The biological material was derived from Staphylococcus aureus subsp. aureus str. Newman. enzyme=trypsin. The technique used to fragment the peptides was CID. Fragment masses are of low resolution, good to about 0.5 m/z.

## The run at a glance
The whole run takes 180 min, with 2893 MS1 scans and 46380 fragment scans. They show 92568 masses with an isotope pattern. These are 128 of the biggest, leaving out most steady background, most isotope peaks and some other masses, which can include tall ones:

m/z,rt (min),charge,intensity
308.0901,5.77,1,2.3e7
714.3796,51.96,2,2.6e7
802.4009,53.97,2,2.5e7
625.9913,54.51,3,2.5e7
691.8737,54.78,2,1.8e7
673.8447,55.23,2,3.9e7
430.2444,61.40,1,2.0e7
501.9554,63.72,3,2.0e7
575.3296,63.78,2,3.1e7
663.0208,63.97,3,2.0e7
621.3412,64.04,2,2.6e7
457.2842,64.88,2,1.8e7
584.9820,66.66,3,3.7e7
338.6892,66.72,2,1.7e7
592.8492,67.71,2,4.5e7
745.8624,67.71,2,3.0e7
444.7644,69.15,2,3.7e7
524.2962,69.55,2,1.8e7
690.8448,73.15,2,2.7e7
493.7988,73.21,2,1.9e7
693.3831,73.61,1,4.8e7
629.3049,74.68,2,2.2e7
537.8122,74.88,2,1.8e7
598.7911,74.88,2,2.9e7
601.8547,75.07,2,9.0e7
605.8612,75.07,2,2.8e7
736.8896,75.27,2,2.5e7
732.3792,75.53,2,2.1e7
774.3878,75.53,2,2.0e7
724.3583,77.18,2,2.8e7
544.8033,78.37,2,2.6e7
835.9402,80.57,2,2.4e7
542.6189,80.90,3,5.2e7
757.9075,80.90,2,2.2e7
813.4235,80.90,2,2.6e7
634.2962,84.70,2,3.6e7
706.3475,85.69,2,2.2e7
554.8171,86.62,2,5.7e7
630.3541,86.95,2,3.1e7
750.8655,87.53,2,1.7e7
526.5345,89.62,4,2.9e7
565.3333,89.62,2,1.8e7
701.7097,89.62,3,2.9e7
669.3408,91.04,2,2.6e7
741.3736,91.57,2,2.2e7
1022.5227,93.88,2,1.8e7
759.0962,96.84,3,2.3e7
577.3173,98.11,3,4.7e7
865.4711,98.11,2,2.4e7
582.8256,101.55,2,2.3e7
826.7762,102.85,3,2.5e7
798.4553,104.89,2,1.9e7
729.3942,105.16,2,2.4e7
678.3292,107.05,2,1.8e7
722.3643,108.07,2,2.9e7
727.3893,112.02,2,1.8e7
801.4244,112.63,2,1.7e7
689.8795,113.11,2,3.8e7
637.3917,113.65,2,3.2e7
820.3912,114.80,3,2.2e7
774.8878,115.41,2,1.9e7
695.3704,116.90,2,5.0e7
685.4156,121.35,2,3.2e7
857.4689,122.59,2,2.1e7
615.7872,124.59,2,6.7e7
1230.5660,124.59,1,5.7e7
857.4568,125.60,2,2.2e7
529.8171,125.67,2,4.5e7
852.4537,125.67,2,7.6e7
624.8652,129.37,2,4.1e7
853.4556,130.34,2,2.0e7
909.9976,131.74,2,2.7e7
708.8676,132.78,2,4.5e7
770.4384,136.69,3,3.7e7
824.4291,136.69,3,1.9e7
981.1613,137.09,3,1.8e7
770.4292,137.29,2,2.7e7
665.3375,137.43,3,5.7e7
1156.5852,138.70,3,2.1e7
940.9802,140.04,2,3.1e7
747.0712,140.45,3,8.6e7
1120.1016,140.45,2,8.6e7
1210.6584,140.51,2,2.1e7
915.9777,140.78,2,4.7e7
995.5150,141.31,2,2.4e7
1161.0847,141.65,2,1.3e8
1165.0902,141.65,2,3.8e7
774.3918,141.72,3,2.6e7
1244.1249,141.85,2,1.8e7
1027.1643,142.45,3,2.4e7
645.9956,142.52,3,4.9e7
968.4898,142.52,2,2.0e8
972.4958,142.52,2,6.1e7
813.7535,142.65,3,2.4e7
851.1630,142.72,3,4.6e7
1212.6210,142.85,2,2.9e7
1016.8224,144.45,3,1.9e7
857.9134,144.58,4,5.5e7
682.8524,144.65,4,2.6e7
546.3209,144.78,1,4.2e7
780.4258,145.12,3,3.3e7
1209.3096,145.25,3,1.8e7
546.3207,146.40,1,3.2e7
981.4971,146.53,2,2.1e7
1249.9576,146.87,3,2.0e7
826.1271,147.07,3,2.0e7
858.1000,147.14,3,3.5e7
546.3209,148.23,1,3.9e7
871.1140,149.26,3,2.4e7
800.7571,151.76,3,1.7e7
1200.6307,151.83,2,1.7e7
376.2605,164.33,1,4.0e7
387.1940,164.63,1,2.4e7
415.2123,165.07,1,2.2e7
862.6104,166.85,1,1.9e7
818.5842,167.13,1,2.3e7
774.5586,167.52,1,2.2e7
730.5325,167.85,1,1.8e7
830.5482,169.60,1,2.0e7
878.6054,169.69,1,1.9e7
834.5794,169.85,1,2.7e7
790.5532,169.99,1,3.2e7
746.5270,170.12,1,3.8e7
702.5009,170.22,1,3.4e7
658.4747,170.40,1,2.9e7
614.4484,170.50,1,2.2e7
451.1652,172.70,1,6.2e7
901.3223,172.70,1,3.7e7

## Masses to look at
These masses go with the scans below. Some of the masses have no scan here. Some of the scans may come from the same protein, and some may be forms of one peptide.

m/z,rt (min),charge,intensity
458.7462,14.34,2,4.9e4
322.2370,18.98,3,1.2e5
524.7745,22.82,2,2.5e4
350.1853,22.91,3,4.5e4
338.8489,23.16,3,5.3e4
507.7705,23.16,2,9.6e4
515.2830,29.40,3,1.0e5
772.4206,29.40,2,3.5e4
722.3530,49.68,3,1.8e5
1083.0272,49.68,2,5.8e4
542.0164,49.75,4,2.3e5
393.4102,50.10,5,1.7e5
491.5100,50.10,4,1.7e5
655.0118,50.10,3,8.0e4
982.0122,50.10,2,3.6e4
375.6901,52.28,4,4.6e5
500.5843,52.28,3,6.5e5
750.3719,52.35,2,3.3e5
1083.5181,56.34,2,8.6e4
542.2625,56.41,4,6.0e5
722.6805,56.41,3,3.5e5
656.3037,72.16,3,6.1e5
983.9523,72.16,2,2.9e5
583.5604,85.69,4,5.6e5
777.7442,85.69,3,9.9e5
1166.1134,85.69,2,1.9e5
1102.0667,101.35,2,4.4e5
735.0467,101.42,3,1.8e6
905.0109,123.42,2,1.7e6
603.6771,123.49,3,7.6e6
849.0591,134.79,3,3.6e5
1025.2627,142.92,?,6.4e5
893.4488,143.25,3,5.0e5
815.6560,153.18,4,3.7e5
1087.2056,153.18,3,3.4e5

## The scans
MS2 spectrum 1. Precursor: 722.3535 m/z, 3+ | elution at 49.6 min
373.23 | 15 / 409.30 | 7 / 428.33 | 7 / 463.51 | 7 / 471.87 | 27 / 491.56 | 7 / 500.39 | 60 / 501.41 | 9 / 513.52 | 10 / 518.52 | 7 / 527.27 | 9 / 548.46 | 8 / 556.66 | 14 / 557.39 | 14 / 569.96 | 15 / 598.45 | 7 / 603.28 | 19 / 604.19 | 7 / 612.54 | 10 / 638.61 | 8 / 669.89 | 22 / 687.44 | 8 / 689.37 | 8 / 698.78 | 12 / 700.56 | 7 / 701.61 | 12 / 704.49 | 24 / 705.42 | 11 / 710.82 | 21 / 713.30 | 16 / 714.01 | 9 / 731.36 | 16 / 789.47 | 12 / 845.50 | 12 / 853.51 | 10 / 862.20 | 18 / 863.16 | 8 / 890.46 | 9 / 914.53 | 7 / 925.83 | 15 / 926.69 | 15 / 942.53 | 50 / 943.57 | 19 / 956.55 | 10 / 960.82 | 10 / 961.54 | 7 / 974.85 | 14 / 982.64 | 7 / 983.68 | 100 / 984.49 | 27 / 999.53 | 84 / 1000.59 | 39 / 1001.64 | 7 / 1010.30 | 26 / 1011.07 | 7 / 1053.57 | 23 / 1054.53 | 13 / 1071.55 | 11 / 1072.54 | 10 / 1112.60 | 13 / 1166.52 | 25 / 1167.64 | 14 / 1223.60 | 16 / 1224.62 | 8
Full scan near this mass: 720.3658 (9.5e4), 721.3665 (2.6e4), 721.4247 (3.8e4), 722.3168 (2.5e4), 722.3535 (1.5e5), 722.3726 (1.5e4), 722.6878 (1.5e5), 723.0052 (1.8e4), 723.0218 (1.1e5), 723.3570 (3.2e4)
Peptide: AKDGASC[+57.0215]VTYIGPNGAGHYVK (confident, 99%)
Peaks accounted for:
- y19^2+, 983.68
- y10, 999.53
- y10^2+, 500.39
- y9, 942.53
- y10 M+1, 1000.59
- y9^2+, 471.87
- b20^2+, 1010.30
- b11, 1166.52
- b10, 1053.57
- y9 M+1, 943.57
- y5 or b12-18^2+, 603.28
- y16^2+, 862.20
- y7, 731.36
- b12, 1223.60
- y18^2+, 925.83
- b11 M+1, 1167.64
- b10 M+1, 1054.53
- y11, 1112.60
- b8, 789.47
- y8, 845.50
- b12^2+, 612.54
- b9, 890.46
- b10^2+, 527.27
- b12 M+1, 1224.62
- y12^2+, 638.61
- y3, 409.30

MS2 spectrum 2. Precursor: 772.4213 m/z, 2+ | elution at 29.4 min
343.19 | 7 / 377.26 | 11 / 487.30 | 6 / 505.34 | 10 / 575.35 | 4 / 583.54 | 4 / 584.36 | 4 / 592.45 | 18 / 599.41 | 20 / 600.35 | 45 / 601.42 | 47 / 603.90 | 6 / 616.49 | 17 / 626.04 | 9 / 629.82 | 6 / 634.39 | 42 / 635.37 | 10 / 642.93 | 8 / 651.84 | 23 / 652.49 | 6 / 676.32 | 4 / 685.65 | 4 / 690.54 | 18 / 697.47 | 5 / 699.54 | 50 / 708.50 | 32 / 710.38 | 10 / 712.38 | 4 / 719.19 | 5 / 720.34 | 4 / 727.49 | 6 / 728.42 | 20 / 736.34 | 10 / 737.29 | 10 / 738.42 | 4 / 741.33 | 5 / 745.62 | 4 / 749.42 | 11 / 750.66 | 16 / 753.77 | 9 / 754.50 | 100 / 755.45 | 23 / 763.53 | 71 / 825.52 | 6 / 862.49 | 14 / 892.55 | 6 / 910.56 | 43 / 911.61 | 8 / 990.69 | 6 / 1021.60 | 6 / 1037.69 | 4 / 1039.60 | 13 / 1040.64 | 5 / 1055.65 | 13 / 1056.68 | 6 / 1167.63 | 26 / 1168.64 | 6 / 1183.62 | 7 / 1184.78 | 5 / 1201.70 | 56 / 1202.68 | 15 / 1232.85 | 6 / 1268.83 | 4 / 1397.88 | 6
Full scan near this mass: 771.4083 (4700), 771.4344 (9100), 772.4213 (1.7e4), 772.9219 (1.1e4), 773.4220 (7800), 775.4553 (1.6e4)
Peptide: AGLTPNKLDEKTEK (confident, 99%)
Peaks accounted for:
- parent-18^2+, 763.53
- y10, 1201.70
- b13^2+ or y12-18^2+, 699.54
- y10^2+, 601.42
- b9, 910.56
- y5, 634.39
- y12^2+, 708.50
- b11, 1167.63
- y11^2+, 651.84
- y10-18^2+, 592.45
- y10 M+1, 1202.68
- y7, 862.49
- b10, 1039.60
- y6, 749.42
- y3, 377.26
- y5 M+1, 635.37
- y4, 505.34
- b9 M+1, 911.61
- y11-18^2+, 642.93
- b4, 343.19
- y10-18, 1183.62
- y4-18, 487.30
- b9-18, 892.55
- b10-18, 1021.60
- y8, 990.69
- b11 M+1, 1168.64
- b10 M+1, 1040.64
- y10-18 M+1, 1184.78
- b12, 1268.83

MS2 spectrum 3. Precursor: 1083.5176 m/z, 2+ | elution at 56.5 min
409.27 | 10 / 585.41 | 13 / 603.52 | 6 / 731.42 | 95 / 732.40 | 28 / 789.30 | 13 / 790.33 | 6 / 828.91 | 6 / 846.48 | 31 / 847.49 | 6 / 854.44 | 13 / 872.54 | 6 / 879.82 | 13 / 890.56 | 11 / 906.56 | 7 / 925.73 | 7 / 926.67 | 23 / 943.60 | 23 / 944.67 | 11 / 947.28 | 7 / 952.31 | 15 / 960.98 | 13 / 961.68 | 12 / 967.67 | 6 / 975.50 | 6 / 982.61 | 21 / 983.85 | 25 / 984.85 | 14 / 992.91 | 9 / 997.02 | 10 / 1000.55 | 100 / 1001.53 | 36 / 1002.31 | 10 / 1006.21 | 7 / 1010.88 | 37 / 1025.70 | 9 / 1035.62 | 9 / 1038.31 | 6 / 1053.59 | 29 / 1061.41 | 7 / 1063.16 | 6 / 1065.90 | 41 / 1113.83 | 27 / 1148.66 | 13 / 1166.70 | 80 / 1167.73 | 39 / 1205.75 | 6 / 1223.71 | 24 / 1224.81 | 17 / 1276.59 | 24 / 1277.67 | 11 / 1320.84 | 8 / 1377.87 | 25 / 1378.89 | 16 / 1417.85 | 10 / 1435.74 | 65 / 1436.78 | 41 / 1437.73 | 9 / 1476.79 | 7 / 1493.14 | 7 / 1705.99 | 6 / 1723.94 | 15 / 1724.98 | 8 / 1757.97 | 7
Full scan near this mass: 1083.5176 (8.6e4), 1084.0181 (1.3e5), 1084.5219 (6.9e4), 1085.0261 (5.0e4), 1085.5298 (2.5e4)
Relative to scan 1, the neutral mass is about 0.98 Da heavier. Recurring here: that scan's b9, b10, b11, b12, y3 and y7.
Peptide: AKDGASC[+57.0215]VTYIGPN[+0.9840]GAGHYVK (confident, 98%)
Peaks accounted for:
- y10, 1000.55
- y7, 731.42
- b11, 1166.70
- b14, 1435.74
- b14 M+1, 1436.78
- b11 M+1, 1167.73
- b20^2+, 1010.88
- y10 M+1, 1001.53
- y8, 846.48
- b10, 1053.59
- y7 M+1, 732.40
- y11, 1113.83
- y13, 1377.87
- b12, 1223.71
- y18^2+, 926.67
- y9, 943.60
- y10-18, 982.61
- b12 M+1, 1224.81
- y13 M+1, 1378.89
- y16, 1723.94
- y5-18, 585.41
- b11-18, 1148.66
- b9, 890.56
- y9 M+1, 944.67
- y3, 409.27
- b14-18, 1417.85
- b10-18, 1035.62
- b13, 1320.84
- y16 M+1, 1724.98
- y14, 1476.79
- b18, 1757.97
- y8 M+1, 847.49
- y16-18, 1705.99
- b9-18, 872.54
- y5, 603.52
- b12-18, 1205.75

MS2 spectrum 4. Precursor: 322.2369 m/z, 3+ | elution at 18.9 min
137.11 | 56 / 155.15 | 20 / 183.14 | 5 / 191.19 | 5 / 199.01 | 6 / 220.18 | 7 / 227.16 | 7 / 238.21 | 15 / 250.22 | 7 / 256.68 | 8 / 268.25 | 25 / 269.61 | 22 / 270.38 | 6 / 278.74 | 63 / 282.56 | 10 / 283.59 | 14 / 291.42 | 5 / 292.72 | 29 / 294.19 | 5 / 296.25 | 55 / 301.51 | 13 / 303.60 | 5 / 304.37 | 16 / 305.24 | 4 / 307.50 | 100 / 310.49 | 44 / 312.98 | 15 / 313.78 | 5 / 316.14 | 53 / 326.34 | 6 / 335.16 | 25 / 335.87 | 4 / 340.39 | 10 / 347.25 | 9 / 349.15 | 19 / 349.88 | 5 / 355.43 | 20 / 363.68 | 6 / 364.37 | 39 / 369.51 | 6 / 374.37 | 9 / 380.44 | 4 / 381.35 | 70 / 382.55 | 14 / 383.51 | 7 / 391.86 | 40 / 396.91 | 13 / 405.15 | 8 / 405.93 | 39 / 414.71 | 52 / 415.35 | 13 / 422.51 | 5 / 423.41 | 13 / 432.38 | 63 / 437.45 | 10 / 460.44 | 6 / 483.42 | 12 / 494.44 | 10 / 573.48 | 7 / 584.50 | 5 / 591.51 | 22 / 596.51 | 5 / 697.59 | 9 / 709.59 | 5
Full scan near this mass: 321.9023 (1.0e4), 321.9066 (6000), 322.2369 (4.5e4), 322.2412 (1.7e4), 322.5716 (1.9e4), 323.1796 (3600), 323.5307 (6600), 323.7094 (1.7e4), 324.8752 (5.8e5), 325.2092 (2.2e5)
Peptide: TK[+8.0142]K[+8.0142]PILLK[+8.0142] (confident, 99%)
Peaks accounted for:
- y3, 381.35
- y7^2+, 432.38
- y1-18, 137.11
- y5^2+, 296.25
- y6^2+, 364.37
- b7^2+, 405.93
- b5^2+, 292.72
- y2, 268.25
- y5, 591.51
- y1, 155.15
- b6^2+, 349.15
- b2, 238.21
- b7-18^2+, 396.91
- b6-18^2+, 340.39
- y4, 494.44
- b3, 374.37
- b6, 697.59
- b2-18, 220.18
- y2-18, 250.22
- y3^2+, 191.19
- b5, 584.50

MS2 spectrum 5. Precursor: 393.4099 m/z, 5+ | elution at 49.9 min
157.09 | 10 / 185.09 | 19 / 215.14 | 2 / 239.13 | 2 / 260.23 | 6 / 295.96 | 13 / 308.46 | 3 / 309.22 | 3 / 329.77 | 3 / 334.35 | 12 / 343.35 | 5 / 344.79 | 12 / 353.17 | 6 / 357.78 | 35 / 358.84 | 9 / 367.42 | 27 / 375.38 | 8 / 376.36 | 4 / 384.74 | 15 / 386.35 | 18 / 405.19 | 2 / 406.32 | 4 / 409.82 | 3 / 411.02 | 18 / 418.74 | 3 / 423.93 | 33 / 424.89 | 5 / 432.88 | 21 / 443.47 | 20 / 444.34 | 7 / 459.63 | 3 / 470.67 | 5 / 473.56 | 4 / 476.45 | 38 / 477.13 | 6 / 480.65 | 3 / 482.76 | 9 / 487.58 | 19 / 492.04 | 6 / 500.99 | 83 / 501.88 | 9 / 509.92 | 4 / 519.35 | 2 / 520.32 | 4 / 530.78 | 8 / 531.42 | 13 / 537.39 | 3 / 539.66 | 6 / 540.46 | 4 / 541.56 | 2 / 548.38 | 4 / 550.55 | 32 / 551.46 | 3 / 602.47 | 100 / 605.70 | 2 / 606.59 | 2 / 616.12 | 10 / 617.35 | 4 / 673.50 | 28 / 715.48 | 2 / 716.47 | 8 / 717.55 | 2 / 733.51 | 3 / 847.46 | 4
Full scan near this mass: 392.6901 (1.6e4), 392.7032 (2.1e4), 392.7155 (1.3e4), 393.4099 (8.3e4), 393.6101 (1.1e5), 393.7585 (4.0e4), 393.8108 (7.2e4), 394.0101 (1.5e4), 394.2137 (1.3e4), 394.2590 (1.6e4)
Peptide: QGTHLPVMVDVTHSTGRK (confident, 99%)
Peaks accounted for:
- y9^2+, 500.99
- y13^3+, 476.45
- b4 or b8-18^2+, 423.93
- y10^2+, 550.55
- b7^2+ or y10^3+, 367.42
- b8^2+, 432.88
- y8^2+ or y4-18, 443.47
- y11^3+, 411.02
- y11^2+, 616.12
- b7-17, 716.47
- y5, 548.38
- b8-17, 847.46
- b5, 537.39
- b7, 733.51
- b5-18, 519.35
- b7-18, 715.48
- b7-17 M+1, 717.55

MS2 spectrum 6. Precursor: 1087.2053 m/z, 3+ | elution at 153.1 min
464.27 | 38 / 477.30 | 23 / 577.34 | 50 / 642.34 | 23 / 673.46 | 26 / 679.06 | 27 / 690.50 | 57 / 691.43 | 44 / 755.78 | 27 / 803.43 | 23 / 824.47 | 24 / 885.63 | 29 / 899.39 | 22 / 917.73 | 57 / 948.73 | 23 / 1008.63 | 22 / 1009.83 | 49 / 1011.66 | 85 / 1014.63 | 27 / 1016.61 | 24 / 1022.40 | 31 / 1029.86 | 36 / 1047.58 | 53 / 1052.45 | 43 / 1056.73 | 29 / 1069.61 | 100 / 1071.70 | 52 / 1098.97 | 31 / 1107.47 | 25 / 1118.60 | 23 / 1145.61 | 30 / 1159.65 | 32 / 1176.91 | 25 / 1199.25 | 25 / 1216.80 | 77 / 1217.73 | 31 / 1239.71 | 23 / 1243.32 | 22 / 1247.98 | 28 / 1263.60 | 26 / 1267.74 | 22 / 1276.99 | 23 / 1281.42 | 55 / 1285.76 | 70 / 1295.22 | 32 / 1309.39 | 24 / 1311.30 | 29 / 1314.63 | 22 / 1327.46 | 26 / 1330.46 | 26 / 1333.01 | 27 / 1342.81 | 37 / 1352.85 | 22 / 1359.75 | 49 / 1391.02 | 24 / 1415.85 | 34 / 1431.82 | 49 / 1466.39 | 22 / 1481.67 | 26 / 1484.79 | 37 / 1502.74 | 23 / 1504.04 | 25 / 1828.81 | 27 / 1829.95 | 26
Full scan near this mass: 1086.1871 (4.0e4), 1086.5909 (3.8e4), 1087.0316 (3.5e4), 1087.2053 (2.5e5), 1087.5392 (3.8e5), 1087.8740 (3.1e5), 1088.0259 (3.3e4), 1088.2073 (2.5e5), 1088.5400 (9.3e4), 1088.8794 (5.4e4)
Peptide: GLSATIEEFVYAAEYIASQGNQNIILC[+57.0215]ER (confident, 98%)
Peaks accounted for:
- y10, 1216.80
- b24^2+, 1285.76
- y7, 917.73
- y5, 690.50
- b10, 1047.58
- y4, 577.34
- y12, 1431.82
- y3, 464.27
- y24^2+, 1415.85
- y9, 1159.65
- y10 M+1, 1217.73
- b19^2+, 1022.40
- b17, 1828.81
- b12-18, 1263.60
- b14, 1481.67
- b17 M+1, 1829.95
- y19^2+, 1107.47
- y18-18^2+, 1016.61
- b24-18^2+, 1276.99
- y6, 803.43
- y13, 1502.74
- b9, 948.73
- y25^2+, 1466.39
- b13, 1352.85

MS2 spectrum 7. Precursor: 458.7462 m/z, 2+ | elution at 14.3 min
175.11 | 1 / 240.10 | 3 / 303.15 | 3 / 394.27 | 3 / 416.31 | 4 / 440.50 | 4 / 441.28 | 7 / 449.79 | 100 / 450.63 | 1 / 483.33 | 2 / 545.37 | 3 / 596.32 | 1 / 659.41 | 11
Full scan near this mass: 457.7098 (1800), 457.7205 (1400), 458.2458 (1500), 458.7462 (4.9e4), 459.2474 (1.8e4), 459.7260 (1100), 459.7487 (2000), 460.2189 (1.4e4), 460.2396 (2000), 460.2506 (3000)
Peptide: EKNEIQR (confident, 99%)
Peaks accounted for:
- parent-18^2+, 449.79
- y5, 659.41
- y3, 416.31
- y6^2+, 394.27
- b2-18, 240.10
- y4, 545.37
- y2, 303.15
- b4-18, 483.33
- b5-18, 596.32
- y1, 175.11

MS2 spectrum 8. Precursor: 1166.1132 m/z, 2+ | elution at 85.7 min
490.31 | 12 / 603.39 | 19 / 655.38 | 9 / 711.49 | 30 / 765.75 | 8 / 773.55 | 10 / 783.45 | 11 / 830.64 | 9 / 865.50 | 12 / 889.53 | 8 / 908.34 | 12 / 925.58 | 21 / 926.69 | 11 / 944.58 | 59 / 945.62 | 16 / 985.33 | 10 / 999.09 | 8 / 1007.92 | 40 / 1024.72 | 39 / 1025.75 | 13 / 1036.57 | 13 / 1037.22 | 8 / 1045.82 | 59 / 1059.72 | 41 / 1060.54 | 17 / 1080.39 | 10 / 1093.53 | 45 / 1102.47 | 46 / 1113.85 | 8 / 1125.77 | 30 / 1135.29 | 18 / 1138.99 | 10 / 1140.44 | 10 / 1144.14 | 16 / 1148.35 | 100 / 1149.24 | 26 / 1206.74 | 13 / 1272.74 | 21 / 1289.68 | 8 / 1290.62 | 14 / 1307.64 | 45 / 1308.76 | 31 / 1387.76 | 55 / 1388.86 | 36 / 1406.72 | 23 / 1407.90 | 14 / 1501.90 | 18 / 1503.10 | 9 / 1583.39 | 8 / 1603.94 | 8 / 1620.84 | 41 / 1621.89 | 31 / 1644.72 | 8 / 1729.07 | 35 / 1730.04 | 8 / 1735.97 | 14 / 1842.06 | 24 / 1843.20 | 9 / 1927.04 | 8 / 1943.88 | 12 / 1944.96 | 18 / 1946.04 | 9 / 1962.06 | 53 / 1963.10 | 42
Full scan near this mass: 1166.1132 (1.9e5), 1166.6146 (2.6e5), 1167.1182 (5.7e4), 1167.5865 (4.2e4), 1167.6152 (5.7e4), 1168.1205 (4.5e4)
Peptide: KLKPEDTIVTFDNGGIIGDGNK (confident, 99%)
Peaks accounted for:
- y10, 944.58
- y20^2+, 1045.82
- b12, 1387.76
- y19, 1962.06
- y21^2+, 1102.47
- y13, 1307.64
- y19 M+1, 1963.10
- y16, 1620.84
- y11, 1059.72
- b9, 1024.72
- b12 M+1, 1388.86
- b16, 1729.07
- y16 M+1, 1621.89
- y13 M+1, 1308.76
- b6, 711.49
- b10, 1125.77
- b17, 1842.06
- y14, 1406.72
- b11, 1272.74
- b8, 925.58
- y6, 603.39
- y19-17, 1944.96
- b13, 1501.90
- y11 M+1, 1060.54
- y10 M+1, 945.62
- y13-17, 1290.62
- y17, 1735.97
- y14 M+1, 1407.90
- b9 M+1, 1025.75
- y12, 1206.74
- y5, 490.31
- b8 M+1, 926.69
- y8, 773.55
- y9, 830.64
- b13 M+1, 1503.10
- b17 M+1, 1843.20
- y19-17 M+1, 1946.04
- b16 M+1, 1730.04
- y16-17, 1603.94
- y13-18, 1289.68

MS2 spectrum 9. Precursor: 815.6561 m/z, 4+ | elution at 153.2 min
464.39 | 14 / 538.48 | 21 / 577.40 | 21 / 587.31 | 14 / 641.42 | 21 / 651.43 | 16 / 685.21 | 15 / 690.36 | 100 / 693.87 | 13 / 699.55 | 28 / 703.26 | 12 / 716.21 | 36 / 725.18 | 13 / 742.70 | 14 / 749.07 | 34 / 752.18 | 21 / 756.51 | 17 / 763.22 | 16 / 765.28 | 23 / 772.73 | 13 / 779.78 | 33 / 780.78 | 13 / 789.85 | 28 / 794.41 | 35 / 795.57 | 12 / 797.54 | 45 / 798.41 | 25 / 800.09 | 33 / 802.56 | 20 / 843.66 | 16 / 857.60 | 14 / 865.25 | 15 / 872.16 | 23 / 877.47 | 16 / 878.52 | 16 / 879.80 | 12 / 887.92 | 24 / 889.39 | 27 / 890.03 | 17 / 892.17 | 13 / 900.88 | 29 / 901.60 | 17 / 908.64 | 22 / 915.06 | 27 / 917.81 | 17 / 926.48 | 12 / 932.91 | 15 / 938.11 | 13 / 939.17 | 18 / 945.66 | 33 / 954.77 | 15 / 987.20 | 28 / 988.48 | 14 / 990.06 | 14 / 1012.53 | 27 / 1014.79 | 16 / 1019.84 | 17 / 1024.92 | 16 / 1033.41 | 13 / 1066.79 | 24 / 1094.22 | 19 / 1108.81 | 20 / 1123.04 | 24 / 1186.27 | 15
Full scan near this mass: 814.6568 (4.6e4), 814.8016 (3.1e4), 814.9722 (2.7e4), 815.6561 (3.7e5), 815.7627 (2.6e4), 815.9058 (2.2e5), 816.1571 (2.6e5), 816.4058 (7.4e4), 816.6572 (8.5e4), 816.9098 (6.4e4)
Same neutral mass as scan 6, in a different charge state and at about the same time. Shared peaks include scan 6's y3, y4 and y5.
Peptide: GLSATIEEFVYAAEYIASQGNQNIILC[+57.0215]ER (fairly confident, 90%)
Peaks accounted for:
- y5, 690.36
- y12^2+, 716.21
- y16-18^2+, 945.66
- b17^2+, 915.06
- y4, 577.40
- y15^2+, 890.03
- y16^2+, 954.77
- y3, 464.39
- y17^2+, 990.06

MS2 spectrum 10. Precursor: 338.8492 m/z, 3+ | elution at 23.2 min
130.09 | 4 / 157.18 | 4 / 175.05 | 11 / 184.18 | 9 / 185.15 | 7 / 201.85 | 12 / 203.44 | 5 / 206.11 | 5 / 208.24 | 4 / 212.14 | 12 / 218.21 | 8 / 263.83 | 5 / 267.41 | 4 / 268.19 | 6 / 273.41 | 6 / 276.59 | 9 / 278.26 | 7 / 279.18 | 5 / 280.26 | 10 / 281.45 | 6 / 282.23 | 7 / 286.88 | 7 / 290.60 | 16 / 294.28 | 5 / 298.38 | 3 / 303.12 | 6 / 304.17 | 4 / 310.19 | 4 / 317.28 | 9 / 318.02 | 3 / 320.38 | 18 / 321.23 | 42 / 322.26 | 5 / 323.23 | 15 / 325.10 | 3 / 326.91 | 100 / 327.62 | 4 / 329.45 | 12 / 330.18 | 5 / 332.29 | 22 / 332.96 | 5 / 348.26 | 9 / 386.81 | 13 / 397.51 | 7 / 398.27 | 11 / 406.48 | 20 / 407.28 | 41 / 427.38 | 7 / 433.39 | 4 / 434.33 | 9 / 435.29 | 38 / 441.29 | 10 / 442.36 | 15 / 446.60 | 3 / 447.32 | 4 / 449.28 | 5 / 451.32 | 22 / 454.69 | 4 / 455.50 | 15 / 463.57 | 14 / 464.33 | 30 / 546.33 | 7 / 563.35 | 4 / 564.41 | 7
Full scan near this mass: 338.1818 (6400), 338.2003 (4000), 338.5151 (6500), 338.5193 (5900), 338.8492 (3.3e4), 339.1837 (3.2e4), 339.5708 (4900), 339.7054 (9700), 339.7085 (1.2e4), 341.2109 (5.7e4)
Peptide: SNK[+8.0142]LESYR[+10.0083] (confident, 99%)
Peaks accounted for:
- b3-17, 321.23
- y6^2+, 407.28
- y3, 435.29
- y7^2+, 464.33
- b4, 451.32
- b5^2+, 290.60
- y2, 348.26
- b2-18, 184.18
- y4, 564.41

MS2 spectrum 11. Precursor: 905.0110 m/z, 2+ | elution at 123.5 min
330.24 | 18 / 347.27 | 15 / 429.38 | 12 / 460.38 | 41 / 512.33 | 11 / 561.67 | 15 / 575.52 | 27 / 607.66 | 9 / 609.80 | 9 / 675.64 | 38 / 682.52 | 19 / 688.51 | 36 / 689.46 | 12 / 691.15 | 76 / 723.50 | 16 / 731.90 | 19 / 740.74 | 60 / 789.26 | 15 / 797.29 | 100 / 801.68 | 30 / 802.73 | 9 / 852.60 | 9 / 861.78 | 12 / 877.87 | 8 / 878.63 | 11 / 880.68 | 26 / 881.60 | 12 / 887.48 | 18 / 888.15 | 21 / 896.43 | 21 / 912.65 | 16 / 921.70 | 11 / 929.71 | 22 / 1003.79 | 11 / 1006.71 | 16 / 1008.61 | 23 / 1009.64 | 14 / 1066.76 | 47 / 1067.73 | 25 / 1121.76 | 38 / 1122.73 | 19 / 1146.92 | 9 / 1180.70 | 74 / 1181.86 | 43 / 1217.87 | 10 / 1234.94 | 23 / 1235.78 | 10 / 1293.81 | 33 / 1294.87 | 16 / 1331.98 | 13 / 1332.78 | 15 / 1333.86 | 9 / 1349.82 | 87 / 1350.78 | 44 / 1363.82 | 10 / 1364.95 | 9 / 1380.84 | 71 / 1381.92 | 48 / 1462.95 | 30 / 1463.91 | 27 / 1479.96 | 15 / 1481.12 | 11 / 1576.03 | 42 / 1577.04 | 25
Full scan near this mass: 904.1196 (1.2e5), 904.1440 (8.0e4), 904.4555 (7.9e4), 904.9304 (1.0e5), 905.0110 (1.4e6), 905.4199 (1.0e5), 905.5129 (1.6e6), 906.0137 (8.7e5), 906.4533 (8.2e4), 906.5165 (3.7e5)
Peptide: SEIVSLNHQILDLLSK (confident, 99%)
Peaks accounted for:
- y14^2+, 797.29
- b12, 1349.82
- y12^2+, 691.15
- y10, 1180.70
- y12, 1380.84
- y13^2+, 740.74
- y12 M+1, 1381.92
- y9, 1066.76
- b12 M+1, 1350.78
- y10 M+1, 1181.86
- b14, 1576.03
- y4, 460.38
- b10, 1121.76
- b12^2+, 675.64
- y6, 688.51
- y11, 1293.81
- y7, 801.68
- b13, 1462.95
- y5, 575.52
- b13 M+1, 1463.91
- b8, 880.68
- b14 M+1, 1577.04
- y9 M+1, 1067.73
- b9, 1008.61
- b11, 1234.94
- y8, 929.71
- parent-18^2+, 896.43
- b10 M+1, 1122.73
- b3, 330.24
- y8-17, 912.65
- y11 M+1, 1294.87
- b12-17, 1332.78
- y3, 347.27
- y13, 1479.96
- b10^2+, 561.67
- b9 M+1, 1009.64
- y15^2+, 861.78
- b4, 429.38
- y6 M+1, 689.46
- b8 M+1, 881.60
- y13 M+1, 1481.12
- b11-17, 1217.87
- b11 M+1, 1235.78
- a8 or y15-18^2+, 852.60
- b12-17 M+1, 1333.86
- y7 M+1, 802.73

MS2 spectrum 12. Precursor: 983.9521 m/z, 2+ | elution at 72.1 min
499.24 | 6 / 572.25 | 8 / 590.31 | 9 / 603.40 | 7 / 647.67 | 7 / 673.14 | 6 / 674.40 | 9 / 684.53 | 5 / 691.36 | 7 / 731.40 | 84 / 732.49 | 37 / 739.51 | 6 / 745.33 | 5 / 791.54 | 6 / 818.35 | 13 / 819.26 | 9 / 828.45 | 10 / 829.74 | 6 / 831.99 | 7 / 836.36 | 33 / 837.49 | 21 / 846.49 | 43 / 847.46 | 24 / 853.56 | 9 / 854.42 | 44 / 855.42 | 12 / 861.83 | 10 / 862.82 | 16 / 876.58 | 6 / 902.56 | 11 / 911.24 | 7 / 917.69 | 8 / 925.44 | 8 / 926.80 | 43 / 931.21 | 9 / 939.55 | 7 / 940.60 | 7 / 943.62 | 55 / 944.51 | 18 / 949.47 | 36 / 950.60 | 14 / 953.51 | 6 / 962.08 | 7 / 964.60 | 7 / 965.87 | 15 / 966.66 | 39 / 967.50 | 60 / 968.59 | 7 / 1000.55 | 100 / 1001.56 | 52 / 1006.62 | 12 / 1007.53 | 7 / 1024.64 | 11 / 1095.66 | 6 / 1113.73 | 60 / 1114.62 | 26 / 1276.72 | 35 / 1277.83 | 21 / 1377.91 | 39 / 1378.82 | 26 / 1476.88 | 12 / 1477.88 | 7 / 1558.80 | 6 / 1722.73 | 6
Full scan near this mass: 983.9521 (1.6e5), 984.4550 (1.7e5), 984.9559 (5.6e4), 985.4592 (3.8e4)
Relative to scan 3, this peptide measures about 199.13 Da lighter. Shared peaks include scan 3's y7, y8, y9, y10, y11, y13, y14 and y18^2+. Shifted by that mass: scan 3's b9 to 691.36 (b7 here), b10 to 854.42 (b8 here), b11 to 967.50 (b9 here), b12 to 1024.64 (b10 here), b18 to 1558.80 (b16 here).
Peptide: DGASC[+57.0215]VTYIGPN[+0.9840]GAGHYVK (fairly confident, 95%)
Peaks accounted for:
- y10, 1000.55
- y7, 731.40
- y11, 1113.73
- b9, 967.50
- y9, 943.62
- y10 M+1, 1001.56
- b8, 854.42
- y8, 846.49
- y18^2+, 926.80
- y13, 1377.91
- y7 M+1, 732.49
- b9-18, 949.47
- y12, 1276.72
- b8-18, 836.36
- y11 M+1, 1114.62
- y13 M+1, 1378.82
- y8 M+1, 847.46
- y12 M+1, 1277.83
- b8-18 M+1, 837.49
- y9 M+1, 944.51
- y16^2+, 862.82
- b9-18 M+1, 950.60
- b8 M+1, 855.42
- b10-18, 1006.62
- y14, 1476.88
- b10, 1024.64
- y8-18, 828.45
- y6, 674.40
- b6, 590.31
- y16-18^2+, 853.56
- b6-18, 572.25
- y18-18^2+, 917.69
- a9, 939.55
- y5, 603.40
- b7, 691.36
- y14 M+1, 1477.88
- b9 M+1, 968.59
- y11-18, 1095.66
- b16, 1558.80

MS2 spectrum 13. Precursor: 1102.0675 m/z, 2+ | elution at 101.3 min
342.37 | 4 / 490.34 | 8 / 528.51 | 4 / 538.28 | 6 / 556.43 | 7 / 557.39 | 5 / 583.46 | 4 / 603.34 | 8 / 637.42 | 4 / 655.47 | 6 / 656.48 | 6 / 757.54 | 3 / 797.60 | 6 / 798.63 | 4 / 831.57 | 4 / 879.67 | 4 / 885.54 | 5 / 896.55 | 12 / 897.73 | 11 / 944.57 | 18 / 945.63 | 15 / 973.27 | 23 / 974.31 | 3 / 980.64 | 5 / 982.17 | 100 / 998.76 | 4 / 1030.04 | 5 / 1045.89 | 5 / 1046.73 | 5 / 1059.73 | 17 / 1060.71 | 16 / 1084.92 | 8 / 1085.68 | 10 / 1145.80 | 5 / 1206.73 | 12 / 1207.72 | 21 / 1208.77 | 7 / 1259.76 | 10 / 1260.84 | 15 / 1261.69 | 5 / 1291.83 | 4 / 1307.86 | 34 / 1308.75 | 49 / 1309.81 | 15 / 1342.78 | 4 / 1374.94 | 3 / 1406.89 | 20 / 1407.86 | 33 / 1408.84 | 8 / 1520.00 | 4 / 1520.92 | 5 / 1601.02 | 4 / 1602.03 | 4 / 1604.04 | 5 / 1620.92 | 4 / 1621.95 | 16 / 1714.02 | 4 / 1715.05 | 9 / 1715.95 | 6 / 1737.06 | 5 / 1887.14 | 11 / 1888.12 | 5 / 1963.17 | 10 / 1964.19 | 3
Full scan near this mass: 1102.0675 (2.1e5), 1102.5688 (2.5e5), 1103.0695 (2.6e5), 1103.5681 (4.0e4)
Relative to scan 8, the neutral mass is about 128.09 Da lighter. Shared peaks include scan 8's y6, y10, y11, y12, y13, y14, y16 and y20^2+. Moved by the same mass: that scan's b6 to 583.46 (b5 here), b8 to 797.60 (b7 here), b9 to 896.55 (b8 here), b12 to 1259.76 (b11 here), b16 to 1601.02 (b15 here).
Peptide: LKPEDTIVTFDNGGIIGDGNK (confident, 99%)
Peaks accounted for:
- y13, 1307.86
- y14, 1406.89
- y10, 944.57
- y11, 1059.73
- y12, 1206.73
- b8, 896.55
- b11, 1259.76
- y6, 603.34
- y5, 490.34
- b7, 797.60
- y16-17, 1604.04
- b9-17, 980.64
- y15 M+1, 1520.92
- y20^2+, 1045.89
- y15, 1520.00
- b16, 1714.02
- y16, 1620.92
- b8-17, 879.67
- b5, 583.46
- b15 M+1, 1602.03
- b15, 1601.02

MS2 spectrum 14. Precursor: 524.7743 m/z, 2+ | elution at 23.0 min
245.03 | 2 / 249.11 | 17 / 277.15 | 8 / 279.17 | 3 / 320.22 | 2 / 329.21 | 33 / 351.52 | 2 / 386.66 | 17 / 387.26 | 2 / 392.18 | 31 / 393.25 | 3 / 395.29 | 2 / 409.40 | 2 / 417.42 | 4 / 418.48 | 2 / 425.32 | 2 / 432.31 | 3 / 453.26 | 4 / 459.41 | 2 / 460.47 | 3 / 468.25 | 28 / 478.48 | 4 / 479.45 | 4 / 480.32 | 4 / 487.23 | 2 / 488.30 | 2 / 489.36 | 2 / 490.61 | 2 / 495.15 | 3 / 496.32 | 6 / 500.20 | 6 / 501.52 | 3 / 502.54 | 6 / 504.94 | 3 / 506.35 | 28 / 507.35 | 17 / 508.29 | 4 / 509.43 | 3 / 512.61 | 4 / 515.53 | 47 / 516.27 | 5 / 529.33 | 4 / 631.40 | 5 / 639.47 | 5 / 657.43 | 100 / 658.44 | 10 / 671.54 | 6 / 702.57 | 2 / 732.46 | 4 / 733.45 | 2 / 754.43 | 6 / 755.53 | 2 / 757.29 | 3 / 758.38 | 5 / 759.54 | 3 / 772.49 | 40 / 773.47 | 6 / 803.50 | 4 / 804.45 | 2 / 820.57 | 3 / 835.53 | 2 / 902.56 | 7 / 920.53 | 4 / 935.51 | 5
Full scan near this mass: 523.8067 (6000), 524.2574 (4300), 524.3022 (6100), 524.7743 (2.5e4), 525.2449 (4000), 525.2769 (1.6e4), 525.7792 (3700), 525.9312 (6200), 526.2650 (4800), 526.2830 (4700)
Peptide: IYDPQREK (confident, 99%)
Peaks accounted for:
- y5, 657.43
- parent-18^2+, 515.53
- y6, 772.49
- y5^2+, 329.21
- b3, 392.18
- y7^2+, 468.25
- a2, 249.11
- y6^2+, 386.66
- y5 M+1, 658.44
- b2, 277.15
- b7, 902.56
- b6, 773.47
- y6-18, 754.43
- y7, 935.51
- y5-18, 639.47
- y3, 432.31
- b3 M+1, 393.25

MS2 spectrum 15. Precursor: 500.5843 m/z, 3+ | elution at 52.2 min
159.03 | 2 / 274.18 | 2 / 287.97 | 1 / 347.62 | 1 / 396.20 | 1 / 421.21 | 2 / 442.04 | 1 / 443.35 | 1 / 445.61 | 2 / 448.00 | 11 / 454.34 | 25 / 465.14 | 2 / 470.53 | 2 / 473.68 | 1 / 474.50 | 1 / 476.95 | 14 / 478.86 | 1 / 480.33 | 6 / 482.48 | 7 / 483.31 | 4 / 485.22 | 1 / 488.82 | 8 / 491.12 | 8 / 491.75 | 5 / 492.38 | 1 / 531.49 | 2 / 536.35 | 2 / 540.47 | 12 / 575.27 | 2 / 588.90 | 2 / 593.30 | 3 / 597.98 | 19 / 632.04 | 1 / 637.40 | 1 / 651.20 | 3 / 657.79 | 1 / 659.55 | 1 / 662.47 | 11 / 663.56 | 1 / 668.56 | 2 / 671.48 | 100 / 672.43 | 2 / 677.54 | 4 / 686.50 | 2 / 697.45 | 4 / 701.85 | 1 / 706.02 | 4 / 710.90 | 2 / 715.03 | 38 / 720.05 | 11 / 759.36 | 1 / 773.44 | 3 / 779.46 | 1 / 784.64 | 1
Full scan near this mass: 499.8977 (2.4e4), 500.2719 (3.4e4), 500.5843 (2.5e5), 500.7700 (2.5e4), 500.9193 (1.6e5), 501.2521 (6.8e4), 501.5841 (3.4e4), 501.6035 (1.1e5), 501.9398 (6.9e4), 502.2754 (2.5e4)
Peptide: ASFDGDKKDFLEK (confident, 99%)
Peaks accounted for:
- y11^2+, 671.48
- y12^2+, 715.03
- y7^2+, 454.34
- y10^2+, 597.98
- y12^3+, 476.95
- y9^2+, 540.47
- y11^3+, 448.00
- y11-18^2+, 662.47
- b12^2+, 677.54
- y5, 651.20
- b6, 593.30
- b2, 159.03
- y10-18^2+, 588.90
- y4, 536.35

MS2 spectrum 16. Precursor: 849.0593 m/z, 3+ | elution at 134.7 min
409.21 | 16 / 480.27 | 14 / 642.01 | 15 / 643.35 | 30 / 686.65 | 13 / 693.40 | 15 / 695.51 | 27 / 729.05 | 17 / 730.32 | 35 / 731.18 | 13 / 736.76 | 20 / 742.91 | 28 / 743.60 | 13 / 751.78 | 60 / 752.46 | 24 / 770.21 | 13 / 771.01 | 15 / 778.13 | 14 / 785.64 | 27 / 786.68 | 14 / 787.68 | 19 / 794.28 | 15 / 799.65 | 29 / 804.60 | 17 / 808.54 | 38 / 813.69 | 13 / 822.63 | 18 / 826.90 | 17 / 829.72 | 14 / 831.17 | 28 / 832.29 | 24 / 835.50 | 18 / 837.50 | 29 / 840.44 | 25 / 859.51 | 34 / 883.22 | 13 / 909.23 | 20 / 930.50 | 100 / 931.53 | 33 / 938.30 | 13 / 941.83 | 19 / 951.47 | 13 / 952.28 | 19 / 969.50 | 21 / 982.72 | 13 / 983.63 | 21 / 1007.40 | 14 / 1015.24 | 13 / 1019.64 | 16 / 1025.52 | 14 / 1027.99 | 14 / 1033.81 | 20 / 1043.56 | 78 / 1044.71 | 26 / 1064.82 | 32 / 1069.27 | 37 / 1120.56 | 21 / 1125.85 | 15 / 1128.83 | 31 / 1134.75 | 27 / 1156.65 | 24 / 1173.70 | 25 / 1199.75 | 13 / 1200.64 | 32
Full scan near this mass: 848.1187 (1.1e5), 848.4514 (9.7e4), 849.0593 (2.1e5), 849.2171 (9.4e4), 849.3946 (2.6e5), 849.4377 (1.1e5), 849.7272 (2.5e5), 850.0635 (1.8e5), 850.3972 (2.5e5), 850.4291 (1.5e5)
Peptide: MVHNGIEYADMQLIAESYAMMK (confident, 99%)
Peaks accounted for:
- y8, 930.50
- y9, 1043.56
- b13^2+, 751.78
- b14^2+, 808.54
- b19^2+, 1069.27
- y6, 730.32
- y7, 859.51
- y8 M+1, 931.53
- y5, 643.35
- b13-18^2+, 742.91
- b12^2+, 695.51
- b20^2+, 1134.75
- y9 M+1, 1044.71
- y10, 1156.65
- b18^2+, 1033.81
- b17^2+, 952.28
- y3, 409.21
- y4, 480.27
- y9-18, 1025.52
- y6 M+1, 731.18
- y15^2+, 883.22

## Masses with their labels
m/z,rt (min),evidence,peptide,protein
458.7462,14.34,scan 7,EKNEIQR,Uncharacterized protein (A0A0H3K7G8)
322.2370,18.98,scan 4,TK[+8.0142]K[+8.0142]PILLK[+8.0142],DAHP synthetase-chorismate mutase (A0A0H3K927)
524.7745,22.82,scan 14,IYDPQREK,DAHP synthetase-chorismate mutase (A0A0H3K927)
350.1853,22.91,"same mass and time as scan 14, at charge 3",IYDPQREK,DAHP synthetase-chorismate mutase (A0A0H3K927)
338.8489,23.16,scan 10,SNK[+8.0142]LESYR[+10.0083],DAHP synthetase-chorismate mutase (A0A0H3K927)
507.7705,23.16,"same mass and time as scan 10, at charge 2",SNK[+8.0142]LESYR[+10.0083],DAHP synthetase-chorismate mutase (A0A0H3K927)
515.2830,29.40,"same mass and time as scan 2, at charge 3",AGLTPNKLDEKTEK,Uncharacterized protein (A0A0H3K7G8)
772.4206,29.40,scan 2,AGLTPNKLDEKTEK,Uncharacterized protein (A0A0H3K7G8)
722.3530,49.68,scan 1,AKDGASC[+57.0215]VTYIGPNGAGHYVK,gnd
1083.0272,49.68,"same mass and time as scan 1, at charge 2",AKDGASC[+57.0215]VTYIGPNGAGHYVK,gnd
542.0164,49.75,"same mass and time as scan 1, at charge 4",AKDGASC[+57.0215]VTYIGPNGAGHYVK,gnd
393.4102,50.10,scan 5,QGTHLPVMVDVTHSTGRK,DAHP synthetase-chorismate mutase (A0A0H3K927)
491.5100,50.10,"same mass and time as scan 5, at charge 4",QGTHLPVMVDVTHSTGRK,DAHP synthetase-chorismate mutase (A0A0H3K927)
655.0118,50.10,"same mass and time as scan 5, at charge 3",QGTHLPVMVDVTHSTGRK,DAHP synthetase-chorismate mutase (A0A0H3K927)
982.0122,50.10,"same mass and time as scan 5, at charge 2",QGTHLPVMVDVTHSTGRK,DAHP synthetase-chorismate mutase (A0A0H3K927)
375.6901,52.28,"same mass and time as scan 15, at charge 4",ASFDGDKKDFLEK,gnd
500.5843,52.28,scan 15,ASFDGDKKDFLEK,gnd
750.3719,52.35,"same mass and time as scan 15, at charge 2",ASFDGDKKDFLEK,gnd
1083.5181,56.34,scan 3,AKDGASC[+57.0215]VTYIGPN[+0.9840]GAGHYVK,gnd
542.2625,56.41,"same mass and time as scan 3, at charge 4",AKDGASC[+57.0215]VTYIGPN[+0.9840]GAGHYVK,gnd
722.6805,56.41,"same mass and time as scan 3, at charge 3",AKDGASC[+57.0215]VTYIGPN[+0.9840]GAGHYVK,gnd
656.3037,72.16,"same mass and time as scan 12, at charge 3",DGASC[+57.0215]VTYIGPN[+0.9840]GAGHYVK,gnd
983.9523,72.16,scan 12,DGASC[+57.0215]VTYIGPN[+0.9840]GAGHYVK,gnd
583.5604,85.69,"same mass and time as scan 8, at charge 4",KLKPEDTIVTFDNGGIIGDGNK,DAHP synthetase-chorismate mutase (A0A0H3K927)
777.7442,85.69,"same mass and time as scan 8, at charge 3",KLKPEDTIVTFDNGGIIGDGNK,DAHP synthetase-chorismate mutase (A0A0H3K927)
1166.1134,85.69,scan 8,KLKPEDTIVTFDNGGIIGDGNK,DAHP synthetase-chorismate mutase (A0A0H3K927)
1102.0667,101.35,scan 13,LKPEDTIVTFDNGGIIGDGNK,DAHP synthetase-chorismate mutase (A0A0H3K927)
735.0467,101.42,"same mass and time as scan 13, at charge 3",LKPEDTIVTFDNGGIIGDGNK,DAHP synthetase-chorismate mutase (A0A0H3K927)
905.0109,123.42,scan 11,SEIVSLNHQILDLLSK,DAHP synthetase-chorismate mutase (A0A0H3K927)
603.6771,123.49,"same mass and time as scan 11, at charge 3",SEIVSLNHQILDLLSK,DAHP synthetase-chorismate mutase (A0A0H3K927)
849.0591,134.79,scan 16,MVHNGIEYADMQLIAESYAMMK,gnd
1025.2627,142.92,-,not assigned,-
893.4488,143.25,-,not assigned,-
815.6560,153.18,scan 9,GLSATIEEFVYAAEYIASQGNQNIILC[+57.0215]ER,DAHP synthetase-chorismate mutase (A0A0H3K927)
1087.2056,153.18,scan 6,GLSATIEEFVYAAEYIASQGNQNIILC[+57.0215]ER,DAHP synthetase-chorismate mutase (A0A0H3K927)

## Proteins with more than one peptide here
- Scans 1, 3, 12, 15 and 16: 4 peptides of 6-phosphogluconate dehydrogenase, decarboxylating (gnd, P63334). These scans cover residues 162-204 and 307-319 of its 468 residues.
- Scans 2 and 7: 2 peptides of Uncharacterized protein (NWMN_0651, A0A0H3K7G8). These scans cover residues 126-132 and 146-159 of its 227 residues.
- Scans 4, 5, 6, 8, 9, 10, 11, 13 and 14: 8 peptides of DAHP synthetase-chorismate mutase (NWMN_1630, A0A0H3K927). These scans cover residues 2-25, 44-51, 98-119, 224-231, 233-261 and 284-301 of its 363 residues.